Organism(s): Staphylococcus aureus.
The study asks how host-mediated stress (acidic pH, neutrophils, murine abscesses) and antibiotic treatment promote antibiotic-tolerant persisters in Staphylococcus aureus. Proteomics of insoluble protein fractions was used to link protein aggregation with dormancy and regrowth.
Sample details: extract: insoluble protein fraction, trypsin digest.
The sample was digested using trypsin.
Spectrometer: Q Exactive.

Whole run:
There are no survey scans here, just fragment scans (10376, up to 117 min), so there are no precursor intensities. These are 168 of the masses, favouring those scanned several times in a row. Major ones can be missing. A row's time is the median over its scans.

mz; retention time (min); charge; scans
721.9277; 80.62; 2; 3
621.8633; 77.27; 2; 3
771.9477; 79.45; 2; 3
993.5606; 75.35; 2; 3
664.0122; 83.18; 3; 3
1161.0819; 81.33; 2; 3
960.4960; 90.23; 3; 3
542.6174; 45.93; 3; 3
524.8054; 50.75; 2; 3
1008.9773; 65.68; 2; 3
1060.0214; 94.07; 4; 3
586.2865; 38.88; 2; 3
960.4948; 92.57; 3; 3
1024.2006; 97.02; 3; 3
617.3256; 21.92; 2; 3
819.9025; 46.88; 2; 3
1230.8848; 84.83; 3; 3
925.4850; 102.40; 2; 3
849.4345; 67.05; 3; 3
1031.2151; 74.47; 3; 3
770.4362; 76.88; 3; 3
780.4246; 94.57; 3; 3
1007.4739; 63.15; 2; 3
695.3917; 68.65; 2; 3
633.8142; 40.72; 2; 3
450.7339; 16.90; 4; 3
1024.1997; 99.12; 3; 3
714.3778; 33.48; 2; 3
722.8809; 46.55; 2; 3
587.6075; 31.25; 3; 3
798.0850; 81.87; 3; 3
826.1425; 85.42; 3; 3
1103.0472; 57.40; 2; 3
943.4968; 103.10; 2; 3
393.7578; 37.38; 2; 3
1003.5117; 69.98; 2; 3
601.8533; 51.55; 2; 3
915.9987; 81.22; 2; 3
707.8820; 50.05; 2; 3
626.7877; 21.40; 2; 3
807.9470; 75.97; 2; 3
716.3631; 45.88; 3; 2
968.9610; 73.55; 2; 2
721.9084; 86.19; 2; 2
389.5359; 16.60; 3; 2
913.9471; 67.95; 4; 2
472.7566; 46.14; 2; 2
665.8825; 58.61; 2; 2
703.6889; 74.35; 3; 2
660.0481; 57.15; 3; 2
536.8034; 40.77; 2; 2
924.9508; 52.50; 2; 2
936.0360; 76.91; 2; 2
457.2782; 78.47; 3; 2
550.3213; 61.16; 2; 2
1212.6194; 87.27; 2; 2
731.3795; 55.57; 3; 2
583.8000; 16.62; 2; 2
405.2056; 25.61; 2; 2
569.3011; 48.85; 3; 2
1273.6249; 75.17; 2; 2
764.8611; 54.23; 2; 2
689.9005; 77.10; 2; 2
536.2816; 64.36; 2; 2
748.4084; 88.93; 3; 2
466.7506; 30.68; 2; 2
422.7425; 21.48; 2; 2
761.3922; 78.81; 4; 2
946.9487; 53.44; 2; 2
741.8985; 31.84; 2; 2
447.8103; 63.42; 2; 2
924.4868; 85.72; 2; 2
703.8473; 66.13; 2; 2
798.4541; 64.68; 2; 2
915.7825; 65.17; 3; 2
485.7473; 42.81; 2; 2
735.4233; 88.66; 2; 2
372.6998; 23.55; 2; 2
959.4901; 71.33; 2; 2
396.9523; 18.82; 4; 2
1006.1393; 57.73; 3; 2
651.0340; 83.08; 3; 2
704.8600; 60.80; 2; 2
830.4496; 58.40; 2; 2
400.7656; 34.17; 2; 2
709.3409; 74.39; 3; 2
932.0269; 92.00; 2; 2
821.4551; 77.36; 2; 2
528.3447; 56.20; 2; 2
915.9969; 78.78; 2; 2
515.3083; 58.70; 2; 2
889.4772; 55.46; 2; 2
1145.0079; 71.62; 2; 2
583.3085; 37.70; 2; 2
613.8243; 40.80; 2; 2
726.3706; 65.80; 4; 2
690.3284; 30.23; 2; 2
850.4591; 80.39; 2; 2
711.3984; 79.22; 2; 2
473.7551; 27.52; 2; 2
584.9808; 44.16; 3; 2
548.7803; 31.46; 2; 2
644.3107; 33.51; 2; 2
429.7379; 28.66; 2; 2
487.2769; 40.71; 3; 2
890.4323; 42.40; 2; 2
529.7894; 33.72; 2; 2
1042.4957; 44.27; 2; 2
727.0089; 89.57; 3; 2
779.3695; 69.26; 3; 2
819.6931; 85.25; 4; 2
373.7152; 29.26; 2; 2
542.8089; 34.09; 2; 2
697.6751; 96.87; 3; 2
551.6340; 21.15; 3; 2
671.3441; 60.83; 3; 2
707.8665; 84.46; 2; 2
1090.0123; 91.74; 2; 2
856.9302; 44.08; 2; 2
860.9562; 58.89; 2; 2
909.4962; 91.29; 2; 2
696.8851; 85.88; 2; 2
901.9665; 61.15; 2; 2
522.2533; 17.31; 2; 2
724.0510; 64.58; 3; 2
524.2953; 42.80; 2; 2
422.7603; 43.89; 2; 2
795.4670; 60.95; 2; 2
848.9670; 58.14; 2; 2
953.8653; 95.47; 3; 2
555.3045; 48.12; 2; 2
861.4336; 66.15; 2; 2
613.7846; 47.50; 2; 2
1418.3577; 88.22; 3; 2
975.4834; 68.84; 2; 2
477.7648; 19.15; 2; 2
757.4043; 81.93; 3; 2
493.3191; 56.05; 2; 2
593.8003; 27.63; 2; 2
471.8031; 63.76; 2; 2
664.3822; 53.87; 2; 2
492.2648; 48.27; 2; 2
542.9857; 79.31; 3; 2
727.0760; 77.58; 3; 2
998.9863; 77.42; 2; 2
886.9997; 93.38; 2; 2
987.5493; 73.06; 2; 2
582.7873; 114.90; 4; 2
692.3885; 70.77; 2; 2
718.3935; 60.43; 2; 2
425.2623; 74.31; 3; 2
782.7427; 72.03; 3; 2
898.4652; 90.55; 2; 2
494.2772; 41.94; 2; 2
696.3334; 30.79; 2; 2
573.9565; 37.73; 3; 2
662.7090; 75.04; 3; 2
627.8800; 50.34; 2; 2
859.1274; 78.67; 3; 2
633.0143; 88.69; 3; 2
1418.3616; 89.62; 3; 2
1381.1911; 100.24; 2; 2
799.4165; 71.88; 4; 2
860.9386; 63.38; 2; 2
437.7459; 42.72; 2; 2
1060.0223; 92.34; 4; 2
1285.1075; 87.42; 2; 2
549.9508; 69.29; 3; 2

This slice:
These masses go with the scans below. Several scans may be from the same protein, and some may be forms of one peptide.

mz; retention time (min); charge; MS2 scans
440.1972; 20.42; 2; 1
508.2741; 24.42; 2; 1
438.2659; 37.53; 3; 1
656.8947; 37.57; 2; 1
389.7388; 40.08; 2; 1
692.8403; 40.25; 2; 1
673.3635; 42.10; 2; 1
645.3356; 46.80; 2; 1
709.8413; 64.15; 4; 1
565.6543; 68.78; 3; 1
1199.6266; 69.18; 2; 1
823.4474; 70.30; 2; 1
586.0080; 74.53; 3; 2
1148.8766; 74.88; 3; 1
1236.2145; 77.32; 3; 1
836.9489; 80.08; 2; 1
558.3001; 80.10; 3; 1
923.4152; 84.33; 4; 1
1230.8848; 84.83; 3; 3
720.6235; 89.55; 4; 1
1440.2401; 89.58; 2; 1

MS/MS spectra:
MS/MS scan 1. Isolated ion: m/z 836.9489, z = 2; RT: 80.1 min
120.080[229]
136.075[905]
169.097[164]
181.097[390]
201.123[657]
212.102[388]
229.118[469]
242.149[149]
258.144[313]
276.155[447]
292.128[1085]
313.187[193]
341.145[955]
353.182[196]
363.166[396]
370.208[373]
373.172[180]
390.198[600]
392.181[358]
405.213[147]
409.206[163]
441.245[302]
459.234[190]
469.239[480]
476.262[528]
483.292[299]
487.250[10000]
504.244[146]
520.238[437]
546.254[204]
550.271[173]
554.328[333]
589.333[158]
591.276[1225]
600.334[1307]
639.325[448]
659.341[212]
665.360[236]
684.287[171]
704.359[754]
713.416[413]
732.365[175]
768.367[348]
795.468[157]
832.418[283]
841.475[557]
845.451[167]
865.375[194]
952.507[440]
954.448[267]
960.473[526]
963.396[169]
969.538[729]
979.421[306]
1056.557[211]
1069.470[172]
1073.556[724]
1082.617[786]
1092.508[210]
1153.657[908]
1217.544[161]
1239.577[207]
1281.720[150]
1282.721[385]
Fragment ions:
| m/z | ion |
|---|---|
| 276.155 | y2 |
| 390.198 | y3 |
| 487.250 | y4 |
| 600.334 | y5 |
| 713.416 | y6 |
| 841.475 | y7 |
| 969.538 | y8 |
| 1082.617 | y9 |
| 1153.657 | y10 |
| 1281.720 | y11 |
| 229.118 | b2 |
| 392.181 | b3 |
| 520.238 | b4 |
| 591.276 | b5 |
| 704.359 | b6 |
| 832.418 | b7 |
| 960.473 | b8 |
| 1073.556 | b9 |
| 258.144 | y2-18 |
| 373.172 | y3-17 |
| 469.239 | y4-18 |
| 952.507 | y8-17 |
| 476.262 | y8-18^2 |
| 201.123 | a2 |
| 212.102 | int(PN) |
| 242.149 | int(LQ) |
| 292.128 | int(YQ) |
| 313.187 | int(QAL) |
| 341.145 | int(PNE) |
| 363.166 | int(YQA) |
| 370.208 | int(LQQ) |
| 405.213 | int(IYQ) |
| 441.245 | int(QALQ) |
| 483.292 | int(LQQL) |
| 136.075 | immonium Y |
Interpretation: DIYQALQQLIPNEK [0.99]
From: UDP-N-acetylenolpyruvoylglucosamine reductase (murB, P61431)

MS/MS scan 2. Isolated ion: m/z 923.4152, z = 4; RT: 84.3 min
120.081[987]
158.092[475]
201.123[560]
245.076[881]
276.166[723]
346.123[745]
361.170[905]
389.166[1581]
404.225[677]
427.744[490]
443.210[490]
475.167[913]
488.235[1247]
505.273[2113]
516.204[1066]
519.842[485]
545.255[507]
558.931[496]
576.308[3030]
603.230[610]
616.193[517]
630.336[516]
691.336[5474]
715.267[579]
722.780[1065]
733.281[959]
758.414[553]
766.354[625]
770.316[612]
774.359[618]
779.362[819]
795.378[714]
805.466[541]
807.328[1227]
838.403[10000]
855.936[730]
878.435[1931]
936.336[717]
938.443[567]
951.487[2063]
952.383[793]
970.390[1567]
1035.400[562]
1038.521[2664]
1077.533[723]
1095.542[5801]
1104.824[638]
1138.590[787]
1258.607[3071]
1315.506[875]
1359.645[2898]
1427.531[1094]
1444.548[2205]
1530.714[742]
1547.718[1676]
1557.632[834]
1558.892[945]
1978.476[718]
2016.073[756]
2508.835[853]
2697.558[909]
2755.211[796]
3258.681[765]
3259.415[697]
Fragment ions:
| m/z | ion |
|---|---|
| 276.166 | y2 |
| 404.225 | y3 |
| 505.273 | y4 |
| 576.308 | y5 |
| 691.336 | y6 |
| 838.403 | y7 |
| 951.487 | y8 |
| 1038.521 | y9 |
| 1095.542 | y10 |
| 1258.607 | y11 |
| 1359.645 | y12 |
| 1547.718 | y14 |
| 774.359 | y14^2 |
| 516.204 | b5 |
| 603.230 | b6 |
| 807.328 | b8 |
| 970.390 | b9 |
| 1315.506 | b12 |
| 1444.548 | b13 |
| 1557.632 | b14 |
| 1077.533 | y10-18 |
| 733.281 | b7-17 |
| 952.383 | b9-18 |
| 1427.531 | b13-17 |
| 158.092 | a2 |
| 201.123 | int(SL) |
| 245.076 | int(ED) |
| 346.123 | int(TED) |
| 389.166 | int(VSSD) |
| 475.167 | int(TEDE) |
| 120.081 | immonium F |
Interpretation: NASNESFGYTEDEIVSSDVVGMTYGSLFDATQTR [0.99]
From: Glyceraldehyde-3-phosphate dehydrogenase (gapA, P0A038)

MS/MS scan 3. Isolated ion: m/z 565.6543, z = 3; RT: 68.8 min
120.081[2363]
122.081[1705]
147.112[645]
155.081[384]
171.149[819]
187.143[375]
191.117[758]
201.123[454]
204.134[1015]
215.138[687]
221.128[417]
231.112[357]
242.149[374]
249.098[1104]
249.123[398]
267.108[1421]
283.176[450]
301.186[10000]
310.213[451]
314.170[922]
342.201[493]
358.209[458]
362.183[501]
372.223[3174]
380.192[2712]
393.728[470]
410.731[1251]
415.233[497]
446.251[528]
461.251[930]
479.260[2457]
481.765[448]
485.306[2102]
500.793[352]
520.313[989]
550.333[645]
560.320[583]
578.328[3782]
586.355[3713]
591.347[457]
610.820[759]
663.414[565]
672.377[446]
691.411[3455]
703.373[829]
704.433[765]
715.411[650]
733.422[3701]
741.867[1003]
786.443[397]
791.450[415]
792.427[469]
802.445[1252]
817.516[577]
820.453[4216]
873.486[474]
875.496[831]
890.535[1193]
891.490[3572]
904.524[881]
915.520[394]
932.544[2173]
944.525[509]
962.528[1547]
Fragment ions:
| m/z | ion |
|---|---|
| 147.112 | y1 |
| 204.134 | y2 |
| 301.186 | y3 |
| 372.223 | y4 |
| 485.306 | y5 |
| 586.355 | y6 |
| 733.422 | y7 |
| 875.496 | y9 |
| 267.108 | b2 |
| 380.192 | b3 |
| 479.260 | b4 |
| 578.328 | b5 |
| 691.411 | b6 |
| 820.453 | b7 |
| 410.731 | b7^2 |
| 891.490 | b8 |
| 446.251 | b8^2 |
| 962.528 | b9 |
| 481.765 | b9^2 |
| 283.176 | y3-18 |
| 715.411 | y7-18 |
| 358.209 | y7-18^2 |
| 786.443 | y8-18 |
| 393.728 | y8-18^2 |
| 249.098 | b2-18 |
| 362.183 | b3-18 |
| 461.251 | b4-18 |
| 560.320 | b5-18 |
| 802.445 | b7-18 |
| 873.486 | b8-18 |
| 944.525 | b9-18 |
| 550.333 | a5 |
| 663.414 | a6 |
| 155.081 | int(PG) |
| 187.143 | int(TL-28) |
| 215.138 | int(TL) |
| 221.128 | int(FT-28) |
| 231.112 | int(FT-18) |
| 249.123 | int(FT) |
| 314.170 | int(LEA) |
| 342.201 | int(VLE) |
| 120.081 | immonium F |
Interpretation: EHLVVLEAAFTLAPGK [0.99]
From: UDP-N-acetylenolpyruvoylglucosamine reductase (murB, P61431)

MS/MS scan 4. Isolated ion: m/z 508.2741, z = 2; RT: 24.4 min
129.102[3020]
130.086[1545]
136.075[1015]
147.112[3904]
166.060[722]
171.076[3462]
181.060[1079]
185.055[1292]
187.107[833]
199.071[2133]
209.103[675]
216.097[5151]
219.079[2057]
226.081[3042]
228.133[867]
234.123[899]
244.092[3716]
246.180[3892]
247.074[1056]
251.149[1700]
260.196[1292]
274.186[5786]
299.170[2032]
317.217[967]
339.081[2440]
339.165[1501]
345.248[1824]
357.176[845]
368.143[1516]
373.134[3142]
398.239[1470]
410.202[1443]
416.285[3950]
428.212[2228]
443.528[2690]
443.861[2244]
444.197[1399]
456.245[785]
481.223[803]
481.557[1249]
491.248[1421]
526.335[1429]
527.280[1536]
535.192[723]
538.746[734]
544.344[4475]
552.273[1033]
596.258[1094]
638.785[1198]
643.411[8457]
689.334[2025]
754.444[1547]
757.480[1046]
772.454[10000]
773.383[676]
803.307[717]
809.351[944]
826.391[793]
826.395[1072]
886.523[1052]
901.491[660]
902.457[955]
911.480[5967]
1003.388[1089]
Fragment ions:
| m/z | ion |
|---|---|
| 147.112 | y1 |
| 246.180 | y2 |
| 345.248 | y3 |
| 416.285 | y4 |
| 544.344 | y5 |
| 643.411 | y6 |
| 772.454 | y7 |
| 901.491 | y8 |
| 244.092 | b2 |
| 373.134 | b3 |
| 129.102 | y1-18 |
| 130.086 | y1-17 |
| 754.444 | y7-18 |
| 226.081 | b2-18 |
| 216.097 | a2 |
| 228.133 | int(VQ) |
| 299.170 | int(VQA) |
| 339.165 | int(EVQ-18) |
| 357.176 | int(EVQ) |
| 398.239 | int(VQAV) |
| 428.212 | int(EVQA) |
Interpretation: NEEVQAVVK [0.99]
From: UDP-N-acetylenolpyruvoylglucosamine reductase (murB, P61431)

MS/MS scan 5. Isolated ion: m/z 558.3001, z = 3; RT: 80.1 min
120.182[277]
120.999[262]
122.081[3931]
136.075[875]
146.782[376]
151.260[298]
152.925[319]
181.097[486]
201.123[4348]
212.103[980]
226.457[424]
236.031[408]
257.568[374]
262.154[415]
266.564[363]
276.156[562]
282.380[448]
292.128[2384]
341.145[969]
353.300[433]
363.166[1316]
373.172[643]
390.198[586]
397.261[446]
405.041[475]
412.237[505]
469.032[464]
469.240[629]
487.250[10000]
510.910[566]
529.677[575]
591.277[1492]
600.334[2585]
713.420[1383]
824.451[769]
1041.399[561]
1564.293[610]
The same neutral mass as scan 1, at another charge and at about the same time. The peaks in common include scan 1's b5, y2, y3, y4, y5 and y6.
Fragment ions:
| m/z | ion |
|---|---|
| 276.156 | y2 |
| 390.198 | y3 |
| 487.250 | y4 |
| 600.334 | y5 |
| 713.420 | y6 |
| 591.277 | b5 |
| 373.172 | y3-17 |
| 469.240 | y4-18 |
| 824.451 | y7-17 |
| 412.237 | y7-18^2 |
| 201.123 | a2 |
| 212.103 | int(PN) |
| 292.128 | int(YQ) |
| 341.145 | int(PNE) |
| 363.166 | int(YQA) |
| 136.075 | immonium Y |
Interpretation: DIYQALQQLIPNEK [0.90]
From: UDP-N-acetylenolpyruvoylglucosamine reductase (murB, P61431)

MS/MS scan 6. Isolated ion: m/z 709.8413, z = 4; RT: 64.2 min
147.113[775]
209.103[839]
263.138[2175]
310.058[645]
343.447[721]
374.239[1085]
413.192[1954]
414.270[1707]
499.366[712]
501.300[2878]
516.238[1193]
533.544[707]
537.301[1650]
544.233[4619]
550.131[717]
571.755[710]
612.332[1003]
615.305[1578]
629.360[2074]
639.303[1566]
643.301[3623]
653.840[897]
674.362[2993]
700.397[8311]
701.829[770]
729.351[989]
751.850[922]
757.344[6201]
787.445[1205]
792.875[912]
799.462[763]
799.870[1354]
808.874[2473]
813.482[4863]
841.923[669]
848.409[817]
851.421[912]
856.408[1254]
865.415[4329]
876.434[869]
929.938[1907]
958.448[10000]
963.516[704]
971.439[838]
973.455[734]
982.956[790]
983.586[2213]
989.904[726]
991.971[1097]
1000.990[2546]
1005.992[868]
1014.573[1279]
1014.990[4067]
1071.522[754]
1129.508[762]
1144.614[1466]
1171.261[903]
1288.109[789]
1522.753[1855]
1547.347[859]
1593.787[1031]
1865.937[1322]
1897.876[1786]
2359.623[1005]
Fragment ions:
| m/z | ion |
|---|---|
| 147.113 | y1 |
| 374.239 | y3 |
| 537.301 | y4 |
| 674.362 | y5 |
| 787.445 | y6 |
| 1014.573 | y8 |
| 653.840 | y10^2 |
| 1522.753 | y12 |
| 1593.787 | y13 |
| 876.434 | y15^2 |
| 209.103 | b2 |
| 413.192 | b4 |
| 544.233 | b5 |
| 643.301 | b6 |
| 757.344 | b7 |
| 856.408 | b8 |
| 971.439 | b9 |
| 571.755 | b11^2 |
| 516.238 | a5 |
| 615.305 | a6 |
| 729.351 | a7 |
Interpretation: HAGFMVNVDNGTATDYENLIHYVQK [0.99]
From: UDP-N-acetylenolpyruvoylglucosamine reductase (murB, P61431)

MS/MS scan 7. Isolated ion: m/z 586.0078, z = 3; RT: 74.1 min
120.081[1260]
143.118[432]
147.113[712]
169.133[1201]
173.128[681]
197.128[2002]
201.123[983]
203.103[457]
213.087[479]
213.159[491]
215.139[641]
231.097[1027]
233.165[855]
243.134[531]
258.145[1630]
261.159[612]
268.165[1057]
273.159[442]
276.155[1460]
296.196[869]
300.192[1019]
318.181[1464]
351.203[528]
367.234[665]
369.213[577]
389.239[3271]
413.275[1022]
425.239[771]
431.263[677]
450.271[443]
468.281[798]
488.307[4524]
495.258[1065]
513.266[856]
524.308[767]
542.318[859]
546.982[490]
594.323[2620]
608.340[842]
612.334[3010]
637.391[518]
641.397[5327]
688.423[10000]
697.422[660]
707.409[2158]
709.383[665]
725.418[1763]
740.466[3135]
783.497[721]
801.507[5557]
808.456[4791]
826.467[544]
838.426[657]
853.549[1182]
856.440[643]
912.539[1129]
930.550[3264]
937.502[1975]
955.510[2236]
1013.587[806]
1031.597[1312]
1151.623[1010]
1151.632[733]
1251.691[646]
Fragment ions:
| m/z | ion |
|---|---|
| 147.113 | y1 |
| 276.155 | y2 |
| 389.239 | y3 |
| 488.307 | y4 |
| 688.423 | y6 |
| 801.507 | y7 |
| 930.550 | y8 |
| 1031.597 | y9 |
| 197.128 | b2 |
| 296.196 | b3 |
| 367.234 | b4 |
| 468.281 | b5 |
| 612.334 | b7 |
| 725.418 | b8 |
| 826.467 | b9 |
| 955.510 | b10 |
| 258.145 | y2-18 |
| 783.497 | y7-18 |
| 912.539 | y8-18 |
| 1013.587 | y9-18 |
| 450.271 | b5-18 |
| 594.323 | b7-18 |
| 707.409 | b8-18 |
| 808.456 | b9-18 |
| 937.502 | b10-18 |
| 1151.632 | b12-18 |
| 169.133 | a2 |
| 697.422 | a8 |
| 173.128 | int(SL-28) |
| 201.123 | int(SL) |
| 203.103 | int(TE-28) |
| 213.087 | int(TE-18) |
| 213.159 | int(VL) |
| 215.139 | int(LT) |
| 231.097 | int(TE) |
| 243.134 | int(EL) |
| 268.165 | int(PVA) |
| 300.192 | int(TVV) |
| 369.213 | int(PVAT) |
| 413.275 | int(LTVV) |
| 513.266 | int(PVATGS) |
Interpretation: VPVATGSLTELTVVLEK [0.95]
From: Glyceraldehyde-3-phosphate dehydrogenase (gapA, P0A038)

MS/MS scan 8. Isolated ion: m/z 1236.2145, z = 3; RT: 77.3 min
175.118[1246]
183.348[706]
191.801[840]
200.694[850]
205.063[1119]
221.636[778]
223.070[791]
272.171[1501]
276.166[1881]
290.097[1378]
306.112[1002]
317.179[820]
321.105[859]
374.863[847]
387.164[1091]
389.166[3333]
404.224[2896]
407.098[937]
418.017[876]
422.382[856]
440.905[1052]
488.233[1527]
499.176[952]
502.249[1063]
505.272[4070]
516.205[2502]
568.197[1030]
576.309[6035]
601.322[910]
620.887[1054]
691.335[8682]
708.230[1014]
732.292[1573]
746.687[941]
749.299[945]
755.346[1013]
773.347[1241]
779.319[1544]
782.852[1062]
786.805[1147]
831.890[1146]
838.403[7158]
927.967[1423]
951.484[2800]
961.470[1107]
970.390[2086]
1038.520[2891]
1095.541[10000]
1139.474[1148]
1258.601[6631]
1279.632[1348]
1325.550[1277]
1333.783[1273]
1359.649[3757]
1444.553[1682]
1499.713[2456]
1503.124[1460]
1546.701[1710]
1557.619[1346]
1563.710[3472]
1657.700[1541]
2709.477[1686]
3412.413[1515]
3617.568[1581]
Against scan 2, the neutral mass is about 15.99 Da heavier. The peaks in common include that scan's y5, y6, y7, y8, y9, y10, y11 and y12. Shifted by that mass: scan 2's y14 to 1563.710.
Fragment ions:
| m/z | ion |
|---|---|
| 175.118 | y1 |
| 276.166 | y2 |
| 404.224 | y3 |
| 505.272 | y4 |
| 576.309 | y5 |
| 691.335 | y6 |
| 838.403 | y7 |
| 951.484 | y8 |
| 1038.520 | y9 |
| 1095.541 | y10 |
| 1258.601 | y11 |
| 1359.649 | y12 |
| 1563.710 | y14 |
| 831.890 | y15^2 |
| 387.164 | b4 |
| 516.205 | b5 |
| 970.390 | b9 |
| 1444.553 | b13 |
| 1557.619 | b14 |
| 1499.713 | y14-64 |
| 773.347 | y14-18^2 |
| 499.176 | b5-17 |
| 732.292 | b7-18 |
| 205.063 | int(GM(+15.99)) |
| 290.097 | int(SSD) |
| 306.112 | int(GM(+15.99)T) |
| 389.166 | int(VSSD) |
Interpretation: NASNESFGYTEDEIVSSDVVGM(+15.99)TYGSLFDATQTR [0.99]
From: Glyceraldehyde-3-phosphate dehydrogenase (gapA, P0A038)

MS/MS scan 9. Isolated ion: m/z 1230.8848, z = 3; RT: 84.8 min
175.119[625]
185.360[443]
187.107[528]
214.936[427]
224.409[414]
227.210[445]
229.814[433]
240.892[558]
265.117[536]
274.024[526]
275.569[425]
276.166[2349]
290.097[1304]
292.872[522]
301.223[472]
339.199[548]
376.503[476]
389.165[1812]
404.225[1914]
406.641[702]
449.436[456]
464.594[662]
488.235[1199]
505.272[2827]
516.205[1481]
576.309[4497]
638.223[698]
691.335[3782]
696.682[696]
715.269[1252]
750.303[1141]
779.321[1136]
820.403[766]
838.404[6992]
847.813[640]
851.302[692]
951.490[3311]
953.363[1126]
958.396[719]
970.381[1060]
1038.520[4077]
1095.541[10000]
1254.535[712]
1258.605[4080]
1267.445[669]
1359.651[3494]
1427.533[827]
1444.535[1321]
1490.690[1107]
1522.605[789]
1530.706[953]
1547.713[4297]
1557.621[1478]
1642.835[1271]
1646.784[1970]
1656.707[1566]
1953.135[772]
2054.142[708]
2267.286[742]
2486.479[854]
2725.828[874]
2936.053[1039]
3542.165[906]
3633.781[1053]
The same neutral mass as scan 2, in a different charge state. Recurring here: scan 2's y6, y7, y8, y9, y10, y11, y12 and y14.
Fragment ions:
| m/z | ion |
|---|---|
| 175.119 | y1 |
| 276.166 | y2 |
| 404.225 | y3 |
| 505.272 | y4 |
| 576.309 | y5 |
| 691.335 | y6 |
| 838.404 | y7 |
| 951.490 | y8 |
| 1038.520 | y9 |
| 1095.541 | y10 |
| 1258.605 | y11 |
| 1359.651 | y12 |
| 1490.690 | y13 |
| 1547.713 | y14 |
| 1646.784 | y15 |
| 516.205 | b5 |
| 750.303 | b7 |
| 970.381 | b9 |
| 1444.535 | b13 |
| 1557.621 | b14 |
| 1656.707 | b15 |
| 953.363 | b9-17 |
| 1427.533 | b13-17 |
| 187.107 | int(VS) |
| 265.117 | int(YT) |
| 290.097 | int(SSD) |
| 389.165 | int(VSSD) |
Interpretation: NASNESFGYTEDEIVSSDVVGMTYGSLFDATQTR [0.99]
From: Glyceraldehyde-3-phosphate dehydrogenase (gapA, P0A038)

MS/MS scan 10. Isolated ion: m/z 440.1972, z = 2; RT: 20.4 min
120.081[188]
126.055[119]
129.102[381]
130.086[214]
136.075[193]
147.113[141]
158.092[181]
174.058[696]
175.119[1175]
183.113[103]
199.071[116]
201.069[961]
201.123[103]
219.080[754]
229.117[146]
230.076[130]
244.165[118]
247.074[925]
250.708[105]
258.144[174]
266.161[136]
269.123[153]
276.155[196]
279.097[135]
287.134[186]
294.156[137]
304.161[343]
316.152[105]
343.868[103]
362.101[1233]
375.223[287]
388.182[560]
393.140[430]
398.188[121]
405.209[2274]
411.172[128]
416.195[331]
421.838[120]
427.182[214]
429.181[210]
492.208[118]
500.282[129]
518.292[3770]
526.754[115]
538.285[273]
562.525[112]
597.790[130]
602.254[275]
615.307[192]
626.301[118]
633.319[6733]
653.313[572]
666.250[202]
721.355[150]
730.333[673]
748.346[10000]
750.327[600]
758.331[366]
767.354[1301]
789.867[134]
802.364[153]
Fragment ions:
| m/z | ion |
|---|---|
| 175.119 | y1 |
| 304.161 | y2 |
| 405.209 | y3 |
| 518.292 | y4 |
| 633.319 | y5 |
| 748.346 | y6 |
| 247.074 | b2 |
| 362.101 | b3 |
| 158.092 | y1-17 |
| 287.134 | y2-17 |
| 388.182 | y3-17 |
| 500.282 | y4-18 |
| 615.307 | y5-18 |
| 730.333 | y6-18 |
| 219.080 | a2 |
| 201.123 | int(DL-28) |
| 229.117 | int(DL) |
Interpretation: MDDLTER [0.99]
From: UDP-N-acetylenolpyruvoylglucosamine reductase (murB, P61431)

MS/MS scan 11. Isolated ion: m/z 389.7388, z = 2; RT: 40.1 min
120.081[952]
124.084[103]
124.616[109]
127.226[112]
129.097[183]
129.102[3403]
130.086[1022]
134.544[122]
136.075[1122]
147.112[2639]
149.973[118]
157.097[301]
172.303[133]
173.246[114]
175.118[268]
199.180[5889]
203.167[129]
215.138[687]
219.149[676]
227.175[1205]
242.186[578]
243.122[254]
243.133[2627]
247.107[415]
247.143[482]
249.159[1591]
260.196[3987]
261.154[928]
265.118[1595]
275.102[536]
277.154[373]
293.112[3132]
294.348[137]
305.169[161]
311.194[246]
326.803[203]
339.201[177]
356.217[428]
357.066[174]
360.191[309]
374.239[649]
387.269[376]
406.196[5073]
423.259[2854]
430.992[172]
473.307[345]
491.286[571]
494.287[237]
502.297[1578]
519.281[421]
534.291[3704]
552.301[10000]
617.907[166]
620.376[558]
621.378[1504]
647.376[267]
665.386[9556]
Fragment ions: no ion series assigned
Interpretation: no confident match

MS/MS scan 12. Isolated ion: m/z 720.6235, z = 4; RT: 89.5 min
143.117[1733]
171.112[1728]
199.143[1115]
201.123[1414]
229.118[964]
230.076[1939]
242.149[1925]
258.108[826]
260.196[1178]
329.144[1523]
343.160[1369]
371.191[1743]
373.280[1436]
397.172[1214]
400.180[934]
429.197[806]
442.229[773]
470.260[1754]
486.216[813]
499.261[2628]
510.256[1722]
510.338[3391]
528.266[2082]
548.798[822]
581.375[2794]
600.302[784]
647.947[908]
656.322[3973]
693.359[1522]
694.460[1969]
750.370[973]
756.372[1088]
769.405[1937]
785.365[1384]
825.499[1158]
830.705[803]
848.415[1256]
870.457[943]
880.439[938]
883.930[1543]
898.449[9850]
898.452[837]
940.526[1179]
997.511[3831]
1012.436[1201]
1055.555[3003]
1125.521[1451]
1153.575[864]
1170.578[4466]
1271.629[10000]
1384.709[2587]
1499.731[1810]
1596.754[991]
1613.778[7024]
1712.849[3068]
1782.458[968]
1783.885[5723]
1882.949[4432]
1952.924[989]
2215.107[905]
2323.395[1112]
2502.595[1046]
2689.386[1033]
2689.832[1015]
Fragment ions:
| m/z | ion |
|---|---|
| 260.196 | y2 |
| 373.280 | y3 |
| 510.338 | y4 |
| 581.375 | y5 |
| 694.460 | y6 |
| 825.499 | y7 |
| 940.526 | y8 |
| 1055.555 | y9 |
| 1170.578 | y10 |
| 1271.629 | y11 |
| 1384.709 | y12 |
| 1499.731 | y13 |
| 750.370 | y13^2 |
| 1613.778 | y14 |
| 1712.849 | y15 |
| 1783.885 | y16 |
| 1882.949 | y17 |
| 242.149 | b2 |
| 371.191 | b3 |
| 470.260 | b4 |
| 656.322 | b6 |
| 769.405 | b7 |
| 898.452 | b8 |
| 997.511 | b9 |
| 1596.754 | y14-17 |
| 848.415 | y15-17^2 |
| 883.930 | y16-17^2 |
| 880.439 | b8-18 |
| 870.457 | a8 |
| 143.117 | int(GL-28) |
| 171.112 | int(GL) |
| 199.143 | int(VV) |
| 201.123 | int(EV-28) |
| 229.118 | int(EV) |
| 230.076 | int(ND) |
| 258.108 | int(QE) |
| 329.144 | int(VND) |
| 343.160 | int(NDL) |
| 400.180 | int(AVND) |
| 429.197 | int(EGLE) |
| 442.229 | int(VNDL) |
| 486.216 | int(QEVE) |
Interpretation: IQEVEGLEVVAVNDLTDDDMLAHLLK [0.99]
From: Glyceraldehyde-3-phosphate dehydrogenase (gapA, P0A038)

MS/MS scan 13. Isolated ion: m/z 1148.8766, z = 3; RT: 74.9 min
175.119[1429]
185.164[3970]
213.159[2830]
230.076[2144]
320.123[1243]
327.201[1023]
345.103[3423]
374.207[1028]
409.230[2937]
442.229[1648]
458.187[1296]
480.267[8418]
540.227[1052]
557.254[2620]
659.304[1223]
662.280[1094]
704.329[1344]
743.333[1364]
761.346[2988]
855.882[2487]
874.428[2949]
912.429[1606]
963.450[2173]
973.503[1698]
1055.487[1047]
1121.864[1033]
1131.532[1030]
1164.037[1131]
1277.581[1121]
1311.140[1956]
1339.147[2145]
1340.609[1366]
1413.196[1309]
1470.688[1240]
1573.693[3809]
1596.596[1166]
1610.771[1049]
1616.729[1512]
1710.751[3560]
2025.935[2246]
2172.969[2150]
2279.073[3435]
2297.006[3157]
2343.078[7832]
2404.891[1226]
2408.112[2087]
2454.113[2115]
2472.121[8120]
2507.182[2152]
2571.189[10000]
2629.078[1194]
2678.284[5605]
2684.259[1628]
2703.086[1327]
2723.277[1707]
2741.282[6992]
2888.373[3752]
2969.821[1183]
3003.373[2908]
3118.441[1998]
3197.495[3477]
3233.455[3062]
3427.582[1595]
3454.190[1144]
Fragment ions:
| m/z | ion |
|---|---|
| 175.119 | y1 |
| 409.230 | y3 |
| 480.267 | y4 |
| 1573.693 | y14 |
| 1710.751 | y15 |
| 855.882 | y15^2 |
| 912.429 | y16^2 |
| 2025.935 | y18 |
| 2172.969 | y19 |
| 2343.078 | y21 |
| 2472.121 | y22 |
| 2571.189 | y23 |
| 2684.259 | y24 |
| 2741.282 | y25 |
| 2888.373 | y26 |
| 3003.373 | y27 |
| 3118.441 | y28 |
| 1616.729 | y29^2 |
| 213.159 | b2 |
| 327.201 | b3 |
| 442.229 | b4 |
| 557.254 | b5 |
| 704.329 | b6 |
| 761.346 | b7 |
| 874.428 | b8 |
| 973.503 | b9 |
| 2507.182 | b23 |
| 2279.073 | y21-64 |
| 2408.112 | y22-64 |
| 2454.113 | y22-18 |
| 1277.581 | y23-17^2 |
| 2723.277 | y25-18 |
| 540.227 | b5-17 |
| 743.333 | b7-18 |
| 185.164 | a2 |
| 230.076 | int(ND) |
| 320.123 | int(DFG) |
| 345.103 | int(NDD) |
| 458.187 | int(LNDD) |
Interpretation: VLNDDFGLVEGLM(+15.99)TTIHAYTGDQNTQDAPHR [0.99]
From: Glyceraldehyde-3-phosphate dehydrogenase (gapA, P0A038)

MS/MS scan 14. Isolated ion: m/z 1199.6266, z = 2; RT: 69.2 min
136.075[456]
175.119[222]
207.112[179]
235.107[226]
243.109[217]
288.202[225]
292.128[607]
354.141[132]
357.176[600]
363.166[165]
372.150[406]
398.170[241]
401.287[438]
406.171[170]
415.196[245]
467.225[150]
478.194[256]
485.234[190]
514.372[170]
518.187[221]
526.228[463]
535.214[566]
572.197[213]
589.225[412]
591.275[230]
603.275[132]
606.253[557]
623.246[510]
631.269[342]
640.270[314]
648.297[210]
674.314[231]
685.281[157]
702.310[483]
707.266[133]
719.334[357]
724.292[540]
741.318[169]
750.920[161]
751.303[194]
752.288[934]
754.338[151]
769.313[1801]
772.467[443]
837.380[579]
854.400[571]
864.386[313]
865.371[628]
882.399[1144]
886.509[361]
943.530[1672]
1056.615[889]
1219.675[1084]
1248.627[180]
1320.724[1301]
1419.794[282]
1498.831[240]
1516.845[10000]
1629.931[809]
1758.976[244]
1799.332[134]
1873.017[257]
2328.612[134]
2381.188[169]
Fragment ions:
| m/z | ion |
|---|---|
| 175.119 | y1 |
| 288.202 | y2 |
| 401.287 | y3 |
| 514.372 | y4 |
| 772.467 | y7 |
| 886.509 | y8 |
| 943.530 | y9 |
| 1056.615 | y10 |
| 1219.675 | y11 |
| 1320.724 | y12 |
| 1419.794 | y13 |
| 1516.845 | y14 |
| 1629.931 | y15 |
| 1758.976 | y16 |
| 1873.017 | y17 |
| 235.107 | b2 |
| 398.170 | b3 |
| 526.228 | b4 |
| 640.270 | b5 |
| 769.313 | b6 |
| 882.399 | b7 |
| 1498.831 | y14-18 |
| 623.246 | b5-17 |
| 751.303 | b6-18 |
| 752.288 | b6-17 |
| 864.386 | b7-18 |
| 865.371 | b7-17 |
| 207.112 | a2 |
| 741.318 | a6 |
| 854.400 | a7 |
| 243.109 | int(QN) |
| 292.128 | int(YQ) |
| 354.141 | int(QNE-18) |
| 357.176 | int(NEI) |
| 363.166 | int(AYQ) |
| 372.150 | int(QNE) |
| 406.171 | int(YQN) |
| 485.234 | int(QNEI) |
| 535.214 | int(YQNE) |
| 136.075 | immonium Y |
Interpretation: YAYQNEIPVTYLGNGSNIIIR [0.99]
From: UDP-N-acetylenolpyruvoylglucosamine reductase (murB, P61431)

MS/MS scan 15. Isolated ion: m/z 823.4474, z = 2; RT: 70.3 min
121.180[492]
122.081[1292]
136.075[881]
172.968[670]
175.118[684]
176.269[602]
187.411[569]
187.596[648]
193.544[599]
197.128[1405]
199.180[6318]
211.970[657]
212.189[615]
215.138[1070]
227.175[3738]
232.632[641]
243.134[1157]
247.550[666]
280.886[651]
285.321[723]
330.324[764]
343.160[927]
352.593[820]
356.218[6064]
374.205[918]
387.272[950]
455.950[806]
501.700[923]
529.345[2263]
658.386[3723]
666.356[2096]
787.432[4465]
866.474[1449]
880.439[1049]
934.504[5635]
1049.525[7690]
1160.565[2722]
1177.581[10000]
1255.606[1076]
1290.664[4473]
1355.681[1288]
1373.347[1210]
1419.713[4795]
Fragment ions:
| m/z | ion |
|---|---|
| 175.118 | y1 |
| 387.272 | y3 |
| 529.345 | y5 |
| 658.386 | y6 |
| 787.432 | y7 |
| 934.504 | y8 |
| 1049.525 | y9 |
| 1177.581 | y10 |
| 1290.664 | y11 |
| 1419.713 | y12 |
| 227.175 | b2 |
| 356.218 | b3 |
| 1160.565 | y10-17 |
| 1355.681 | b12-17 |
| 199.180 | a2 |
| 215.138 | int(IE-28) |
| 243.134 | int(IE) |
Interpretation: LIEIQDFEEAAIVR [0.99]
From: Nucleotide excision repair protein, with UvrB/UvrC motif (NCTC8317_00495, A0AB74Q2L0)

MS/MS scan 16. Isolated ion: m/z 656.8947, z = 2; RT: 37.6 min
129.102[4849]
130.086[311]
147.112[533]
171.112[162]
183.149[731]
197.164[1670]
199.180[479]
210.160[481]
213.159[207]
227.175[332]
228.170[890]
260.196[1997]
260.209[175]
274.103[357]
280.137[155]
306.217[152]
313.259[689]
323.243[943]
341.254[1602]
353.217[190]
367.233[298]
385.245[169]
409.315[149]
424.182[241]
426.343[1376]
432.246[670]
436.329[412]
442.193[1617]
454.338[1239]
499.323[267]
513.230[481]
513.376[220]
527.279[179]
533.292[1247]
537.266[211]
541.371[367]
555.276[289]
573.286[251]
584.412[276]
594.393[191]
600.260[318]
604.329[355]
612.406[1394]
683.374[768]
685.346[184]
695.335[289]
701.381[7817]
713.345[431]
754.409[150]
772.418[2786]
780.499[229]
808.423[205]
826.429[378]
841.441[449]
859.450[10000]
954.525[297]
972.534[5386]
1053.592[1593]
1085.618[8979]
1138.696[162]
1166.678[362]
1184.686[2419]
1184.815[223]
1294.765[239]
Fragment ions:
| m/z | ion |
|---|---|
| 147.112 | y1 |
| 260.196 | y2 |
| 432.246 | y4 |
| 533.292 | y5 |
| 604.329 | y6 |
| 701.381 | y7 |
| 772.418 | y8 |
| 859.450 | y9 |
| 972.534 | y10 |
| 1085.618 | y11 |
| 1184.686 | y12 |
| 228.170 | b2 |
| 341.254 | b3 |
| 454.338 | b4 |
| 541.371 | b5 |
| 612.406 | b6 |
| 780.499 | b8 |
| 1053.592 | b11 |
| 1166.678 | b12 |
| 129.102 | y1-18 |
| 130.086 | y1-17 |
| 683.374 | y7-18 |
| 754.409 | y8-18 |
| 841.441 | y9-18 |
| 954.525 | y10-18 |
| 210.160 | b2-18 |
| 323.243 | b3-18 |
| 436.329 | b4-18 |
| 594.393 | b6-18 |
| 313.259 | a3 |
| 426.343 | a4 |
| 513.376 | a5 |
| 584.412 | a6 |
| 199.180 | int(LI-28) |
| 213.159 | int(VL) |
| 227.175 | int(LI) |
| 274.103 | int(TGD) |
| 385.245 | int(LISA) |
| 442.193 | int(PATGD) |
| 555.276 | int(PATGDL) |
Interpretation: KVLISAPATGDLK [0.99]
From: Glyceraldehyde-3-phosphate dehydrogenase (gapA, P0A038)

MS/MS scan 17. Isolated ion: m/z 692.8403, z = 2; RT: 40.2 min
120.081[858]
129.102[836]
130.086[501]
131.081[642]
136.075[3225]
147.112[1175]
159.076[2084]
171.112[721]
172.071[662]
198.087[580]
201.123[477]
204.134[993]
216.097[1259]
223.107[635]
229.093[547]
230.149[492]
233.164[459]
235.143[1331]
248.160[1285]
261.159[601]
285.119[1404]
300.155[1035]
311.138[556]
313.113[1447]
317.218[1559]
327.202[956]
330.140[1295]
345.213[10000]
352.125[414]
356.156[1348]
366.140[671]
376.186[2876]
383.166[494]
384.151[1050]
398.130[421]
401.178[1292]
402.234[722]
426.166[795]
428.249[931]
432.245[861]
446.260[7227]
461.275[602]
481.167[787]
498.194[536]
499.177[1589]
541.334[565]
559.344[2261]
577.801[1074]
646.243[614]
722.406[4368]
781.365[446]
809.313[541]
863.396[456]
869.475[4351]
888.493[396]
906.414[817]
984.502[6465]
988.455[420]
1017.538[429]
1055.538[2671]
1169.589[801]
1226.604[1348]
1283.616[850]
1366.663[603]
Fragment ions:
| m/z | ion |
|---|---|
| 147.112 | y1 |
| 248.160 | y2 |
| 345.213 | y3 |
| 446.260 | y4 |
| 559.344 | y5 |
| 722.406 | y6 |
| 869.475 | y7 |
| 984.502 | y8 |
| 1055.538 | y9 |
| 1169.589 | y10 |
| 1226.604 | y11 |
| 1283.616 | y12 |
| 159.076 | b2 |
| 216.097 | b3 |
| 330.140 | b4 |
| 401.178 | b5 |
| 129.102 | y1-18 |
| 130.086 | y1-17 |
| 230.149 | y2-18 |
| 327.202 | y3-18 |
| 428.249 | y4-18 |
| 541.334 | y5-18 |
| 198.087 | b3-18 |
| 313.113 | b4-17 |
| 383.166 | b5-18 |
| 384.151 | b5-17 |
| 498.194 | b6-18 |
| 499.177 | b6-17 |
| 646.243 | b7-17 |
| 809.313 | b8-17 |
| 131.081 | a2 |
| 172.071 | int(GN) |
| 229.093 | int(GGN) |
| 300.155 | int(TPT) |
| 311.138 | int(FY) |
| 426.166 | int(DFY) |
| 120.081 | immonium F |
| 136.075 | immonium Y |
Interpretation: TGGNADFYITPTK [0.99]
From: UDP-N-acetylenolpyruvoylglucosamine reductase (murB, P61431)

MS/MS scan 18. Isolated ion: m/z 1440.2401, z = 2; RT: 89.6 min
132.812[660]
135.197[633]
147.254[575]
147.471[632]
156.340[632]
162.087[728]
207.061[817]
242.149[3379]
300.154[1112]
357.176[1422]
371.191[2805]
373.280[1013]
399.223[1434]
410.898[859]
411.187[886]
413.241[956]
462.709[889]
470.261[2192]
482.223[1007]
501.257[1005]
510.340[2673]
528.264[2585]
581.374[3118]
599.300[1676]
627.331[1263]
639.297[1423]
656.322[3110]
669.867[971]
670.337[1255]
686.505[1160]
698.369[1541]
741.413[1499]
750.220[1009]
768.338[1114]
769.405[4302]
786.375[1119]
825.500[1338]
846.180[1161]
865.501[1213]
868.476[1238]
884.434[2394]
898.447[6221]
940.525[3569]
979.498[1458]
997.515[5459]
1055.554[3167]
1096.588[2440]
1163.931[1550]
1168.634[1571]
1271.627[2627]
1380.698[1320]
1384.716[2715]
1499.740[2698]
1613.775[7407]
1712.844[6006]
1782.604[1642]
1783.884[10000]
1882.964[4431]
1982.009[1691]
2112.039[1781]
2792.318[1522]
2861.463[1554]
The same neutral mass as scan 12, at another charge and at about the same time. The peaks in common include scan 12's y9, y11, y12, y13, y14, y15, y16 and y17.
Fragment ions:
| m/z | ion |
|---|---|
| 373.280 | y3 |
| 510.340 | y4 |
| 581.374 | y5 |
| 825.500 | y7 |
| 940.525 | y8 |
| 1055.554 | y9 |
| 1271.627 | y11 |
| 1384.716 | y12 |
| 1499.740 | y13 |
| 1613.775 | y14 |
| 1712.844 | y15 |
| 1783.884 | y16 |
| 1882.964 | y17 |
| 1982.009 | y18 |
| 242.149 | b2 |
| 371.191 | b3 |
| 470.261 | b4 |
| 599.300 | b5 |
| 656.322 | b6 |
| 769.405 | b7 |
| 898.447 | b8 |
| 997.515 | b9 |
| 1096.588 | b10 |
| 639.297 | b6-17 |
| 979.498 | b9-18 |
| 741.413 | a7 |
| 300.154 | int(EGL) |
| 357.176 | int(QEV) |
| 399.223 | int(VEGL) |
Interpretation: IQEVEGLEVVAVNDLTDDDMLAHLLK [0.99]
From: Glyceraldehyde-3-phosphate dehydrogenase (gapA, P0A038)

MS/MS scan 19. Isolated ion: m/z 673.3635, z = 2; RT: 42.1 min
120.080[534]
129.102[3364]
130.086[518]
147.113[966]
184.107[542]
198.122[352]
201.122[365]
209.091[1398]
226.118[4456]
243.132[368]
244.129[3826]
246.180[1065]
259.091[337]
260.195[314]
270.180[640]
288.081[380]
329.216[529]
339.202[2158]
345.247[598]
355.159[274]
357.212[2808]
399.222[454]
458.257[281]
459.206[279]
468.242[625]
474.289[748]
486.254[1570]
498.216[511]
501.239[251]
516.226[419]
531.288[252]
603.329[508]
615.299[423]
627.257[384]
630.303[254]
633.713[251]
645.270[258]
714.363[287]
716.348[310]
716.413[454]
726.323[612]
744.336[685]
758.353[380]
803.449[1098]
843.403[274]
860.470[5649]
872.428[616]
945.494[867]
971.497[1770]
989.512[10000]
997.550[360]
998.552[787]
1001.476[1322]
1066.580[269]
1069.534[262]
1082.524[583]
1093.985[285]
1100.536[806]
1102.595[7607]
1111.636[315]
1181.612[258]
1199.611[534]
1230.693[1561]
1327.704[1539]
Fragment ions:
| m/z | ion |
|---|---|
| 147.113 | y1 |
| 246.180 | y2 |
| 345.247 | y3 |
| 474.289 | y4 |
| 603.329 | y5 |
| 716.413 | y6 |
| 803.449 | y7 |
| 860.470 | y8 |
| 989.512 | y9 |
| 1102.595 | y10 |
| 1230.693 | y11 |
| 244.129 | b2 |
| 357.212 | b3 |
| 486.254 | b4 |
| 630.303 | b6 |
| 872.428 | b8 |
| 1001.476 | b9 |
| 501.239 | b9^2 |
| 1100.536 | b10 |
| 1199.611 | b11 |
| 129.102 | y1-18 |
| 130.086 | y1-17 |
| 971.497 | y9-18 |
| 226.118 | b2-18 |
| 339.202 | b3-18 |
| 468.242 | b4-18 |
| 1082.524 | b10-18 |
| 1181.612 | b11-18 |
| 329.216 | a3 |
| 458.257 | a4 |
| 201.122 | int(SL) |
| 243.132 | int(IE) |
| 259.091 | int(EE) |
| 459.206 | int(SLEE) |
Interpretation: DKIEGSLEEVVK [0.99]
From: NADP-dependent malic enzyme (maeB, A0A380ELF0)

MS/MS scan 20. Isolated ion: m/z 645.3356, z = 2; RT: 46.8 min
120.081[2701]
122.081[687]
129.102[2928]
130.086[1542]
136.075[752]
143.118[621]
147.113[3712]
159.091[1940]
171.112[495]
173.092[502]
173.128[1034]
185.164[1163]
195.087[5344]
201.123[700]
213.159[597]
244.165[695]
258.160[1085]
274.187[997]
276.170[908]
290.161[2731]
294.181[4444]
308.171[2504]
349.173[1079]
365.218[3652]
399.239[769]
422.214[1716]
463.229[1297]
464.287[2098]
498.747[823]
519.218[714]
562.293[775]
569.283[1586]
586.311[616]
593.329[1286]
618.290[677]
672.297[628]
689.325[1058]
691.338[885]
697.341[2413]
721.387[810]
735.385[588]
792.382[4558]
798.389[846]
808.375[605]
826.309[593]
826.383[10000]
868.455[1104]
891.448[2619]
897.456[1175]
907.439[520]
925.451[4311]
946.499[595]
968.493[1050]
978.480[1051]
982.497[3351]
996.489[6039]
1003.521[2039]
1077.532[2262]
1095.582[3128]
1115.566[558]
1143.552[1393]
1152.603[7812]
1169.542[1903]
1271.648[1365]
Fragment ions:
| m/z | ion |
|---|---|
| 147.113 | y1 |
| 294.181 | y2 |
| 365.218 | y3 |
| 464.287 | y4 |
| 593.329 | y5 |
| 721.387 | y6 |
| 868.455 | y7 |
| 982.497 | y8 |
| 1095.582 | y9 |
| 1152.603 | y10 |
| 195.087 | b2 |
| 308.171 | b3 |
| 422.214 | b4 |
| 569.283 | b5 |
| 697.341 | b6 |
| 349.173 | b6^2 |
| 826.383 | b7 |
| 925.451 | b8 |
| 463.229 | b8^2 |
| 996.489 | b9 |
| 498.747 | b9^2 |
| 1143.552 | b10 |
| 129.102 | y1-18 |
| 130.086 | y1-17 |
| 276.170 | y2-18 |
| 290.161 | b3-18 |
| 808.375 | b7-18 |
| 907.439 | b8-18 |
| 978.480 | b9-18 |
| 798.389 | a7 |
| 897.456 | a8 |
| 968.493 | a9 |
| 1115.566 | a10 |
| 143.118 | int(GI-28) |
| 171.112 | int(GI) |
| 519.218 | int(NFQE) |
| 120.081 | immonium F |
Interpretation: HGINFQEVAFK [0.99]
From: Nucleotide excision repair protein, with UvrB/UvrC motif (NCTC8317_00495, A0AB74Q2L0)

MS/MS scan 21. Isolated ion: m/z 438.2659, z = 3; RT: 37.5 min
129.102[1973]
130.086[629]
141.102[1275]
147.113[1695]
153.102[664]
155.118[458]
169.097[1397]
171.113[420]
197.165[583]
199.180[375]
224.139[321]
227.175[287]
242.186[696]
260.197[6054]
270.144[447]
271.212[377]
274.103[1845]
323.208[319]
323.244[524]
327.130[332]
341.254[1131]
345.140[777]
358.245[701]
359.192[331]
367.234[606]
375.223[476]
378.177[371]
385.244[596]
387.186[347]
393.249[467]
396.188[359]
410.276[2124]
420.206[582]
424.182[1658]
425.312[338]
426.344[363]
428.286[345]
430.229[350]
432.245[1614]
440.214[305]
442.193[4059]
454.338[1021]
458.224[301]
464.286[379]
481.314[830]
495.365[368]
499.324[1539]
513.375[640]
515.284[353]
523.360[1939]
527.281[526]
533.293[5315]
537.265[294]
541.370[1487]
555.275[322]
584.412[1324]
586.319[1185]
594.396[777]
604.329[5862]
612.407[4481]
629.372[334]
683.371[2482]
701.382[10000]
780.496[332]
Same neutral mass as scan 16, in a different charge state and at about the same time. The peaks in common include that scan's b6, b8, y1, y2, y4, y5, y6 and y7.
Fragment ions:
| m/z | ion |
|---|---|
| 147.113 | y1 |
| 260.197 | y2 |
| 375.223 | y3 |
| 432.245 | y4 |
| 533.293 | y5 |
| 604.329 | y6 |
| 701.382 | y7 |
| 430.229 | y9^2 |
| 341.254 | b3 |
| 454.338 | b4 |
| 541.370 | b5 |
| 612.407 | b6 |
| 780.496 | b8 |
| 129.102 | y1-18 |
| 130.086 | y1-17 |
| 242.186 | y2-18 |
| 515.284 | y5-18 |
| 586.319 | y6-18 |
| 683.371 | y7-18 |
| 323.244 | b3-18 |
| 523.360 | b5-18 |
| 594.396 | b6-18 |
| 426.344 | a4 |
| 513.375 | a5 |
| 584.412 | a6 |
| 141.102 | int(AP-28) |
| 169.097 | int(AP) |
| 199.180 | int(LI-28) |
| 227.175 | int(LI) |
| 270.144 | int(PAT) |
| 274.103 | int(TGD) |
| 345.140 | int(ATGD) |
| 385.244 | int(LISA) |
| 387.186 | int(TGDL) |
| 442.193 | int(PATGD) |
| 555.275 | int(PATGDL) |
Interpretation: KVLISAPATGDLK [0.99]
From: Glyceraldehyde-3-phosphate dehydrogenase (gapA, P0A038)

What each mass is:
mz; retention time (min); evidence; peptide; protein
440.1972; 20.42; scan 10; MDDLTER; murB
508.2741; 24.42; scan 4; NEEVQAVVK; murB
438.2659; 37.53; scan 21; KVLISAPATGDLK; gapA
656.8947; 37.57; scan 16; KVLISAPATGDLK; gapA
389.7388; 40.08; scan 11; unassigned; -
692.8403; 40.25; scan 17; TGGNADFYITPTK; murB
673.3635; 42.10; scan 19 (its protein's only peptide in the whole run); DKIEGSLEEVVK; maeB (rests on one peptide)
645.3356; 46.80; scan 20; HGINFQEVAFK; Nucleotide excision repair protein, with UvrB/UvrC motif (A0AB74Q2L0)
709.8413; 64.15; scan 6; HAGFMVNVDNGTATDYENLIHYVQK; murB
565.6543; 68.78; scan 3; EHLVVLEAAFTLAPGK; murB
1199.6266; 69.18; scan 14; YAYQNEIPVTYLGNGSNIIIR; murB
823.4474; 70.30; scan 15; LIEIQDFEEAAIVR; Nucleotide excision repair protein, with UvrB/UvrC motif (A0AB74Q2L0)
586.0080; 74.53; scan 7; VPVATGSLTELTVVLEK; gapA
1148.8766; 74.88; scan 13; VLNDDFGLVEGLM(+15.99)TTIHAYTGDQNTQDAPHR; gapA
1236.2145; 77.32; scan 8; NASNESFGYTEDEIVSSDVVGM(+15.99)TYGSLFDATQTR; gapA
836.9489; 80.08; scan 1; DIYQALQQLIPNEK; murB
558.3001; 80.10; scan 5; DIYQALQQLIPNEK; murB
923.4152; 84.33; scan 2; NASNESFGYTEDEIVSSDVVGMTYGSLFDATQTR; gapA
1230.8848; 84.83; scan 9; NASNESFGYTEDEIVSSDVVGMTYGSLFDATQTR; gapA
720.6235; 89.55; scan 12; IQEVEGLEVVAVNDLTDDDMLAHLLK; gapA
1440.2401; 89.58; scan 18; IQEVEGLEVVAVNDLTDDDMLAHLLK; gapA

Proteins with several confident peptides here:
- Scans 1, 3, 4, 5, 6, 10, 14 and 17: 7 peptides of UDP-N-acetylenolpyruvoylglucosamine reductase (murB, P61431). These scans cover residues 5-18, 33-75, 183-198, 206-212 and 259-283 of its 307 residues.
- Scans 2, 7, 8, 9, 12, 13, 16, 18 and 21: 5 peptides of Glyceraldehyde-3-phosphate dehydrogenase (gapA, P0A038). These scans cover residues 21-46, 116-128, 162-192, 235-251 and 265-298 of its 336 residues.
- Scans 15 and 20: 2 peptides of Nucleotide excision repair protein, with UvrB/UvrC motif (NCTC8317_00495, A0AB74Q2L0). These scans cover residues 72-82 and 158-171 of its 188 residues.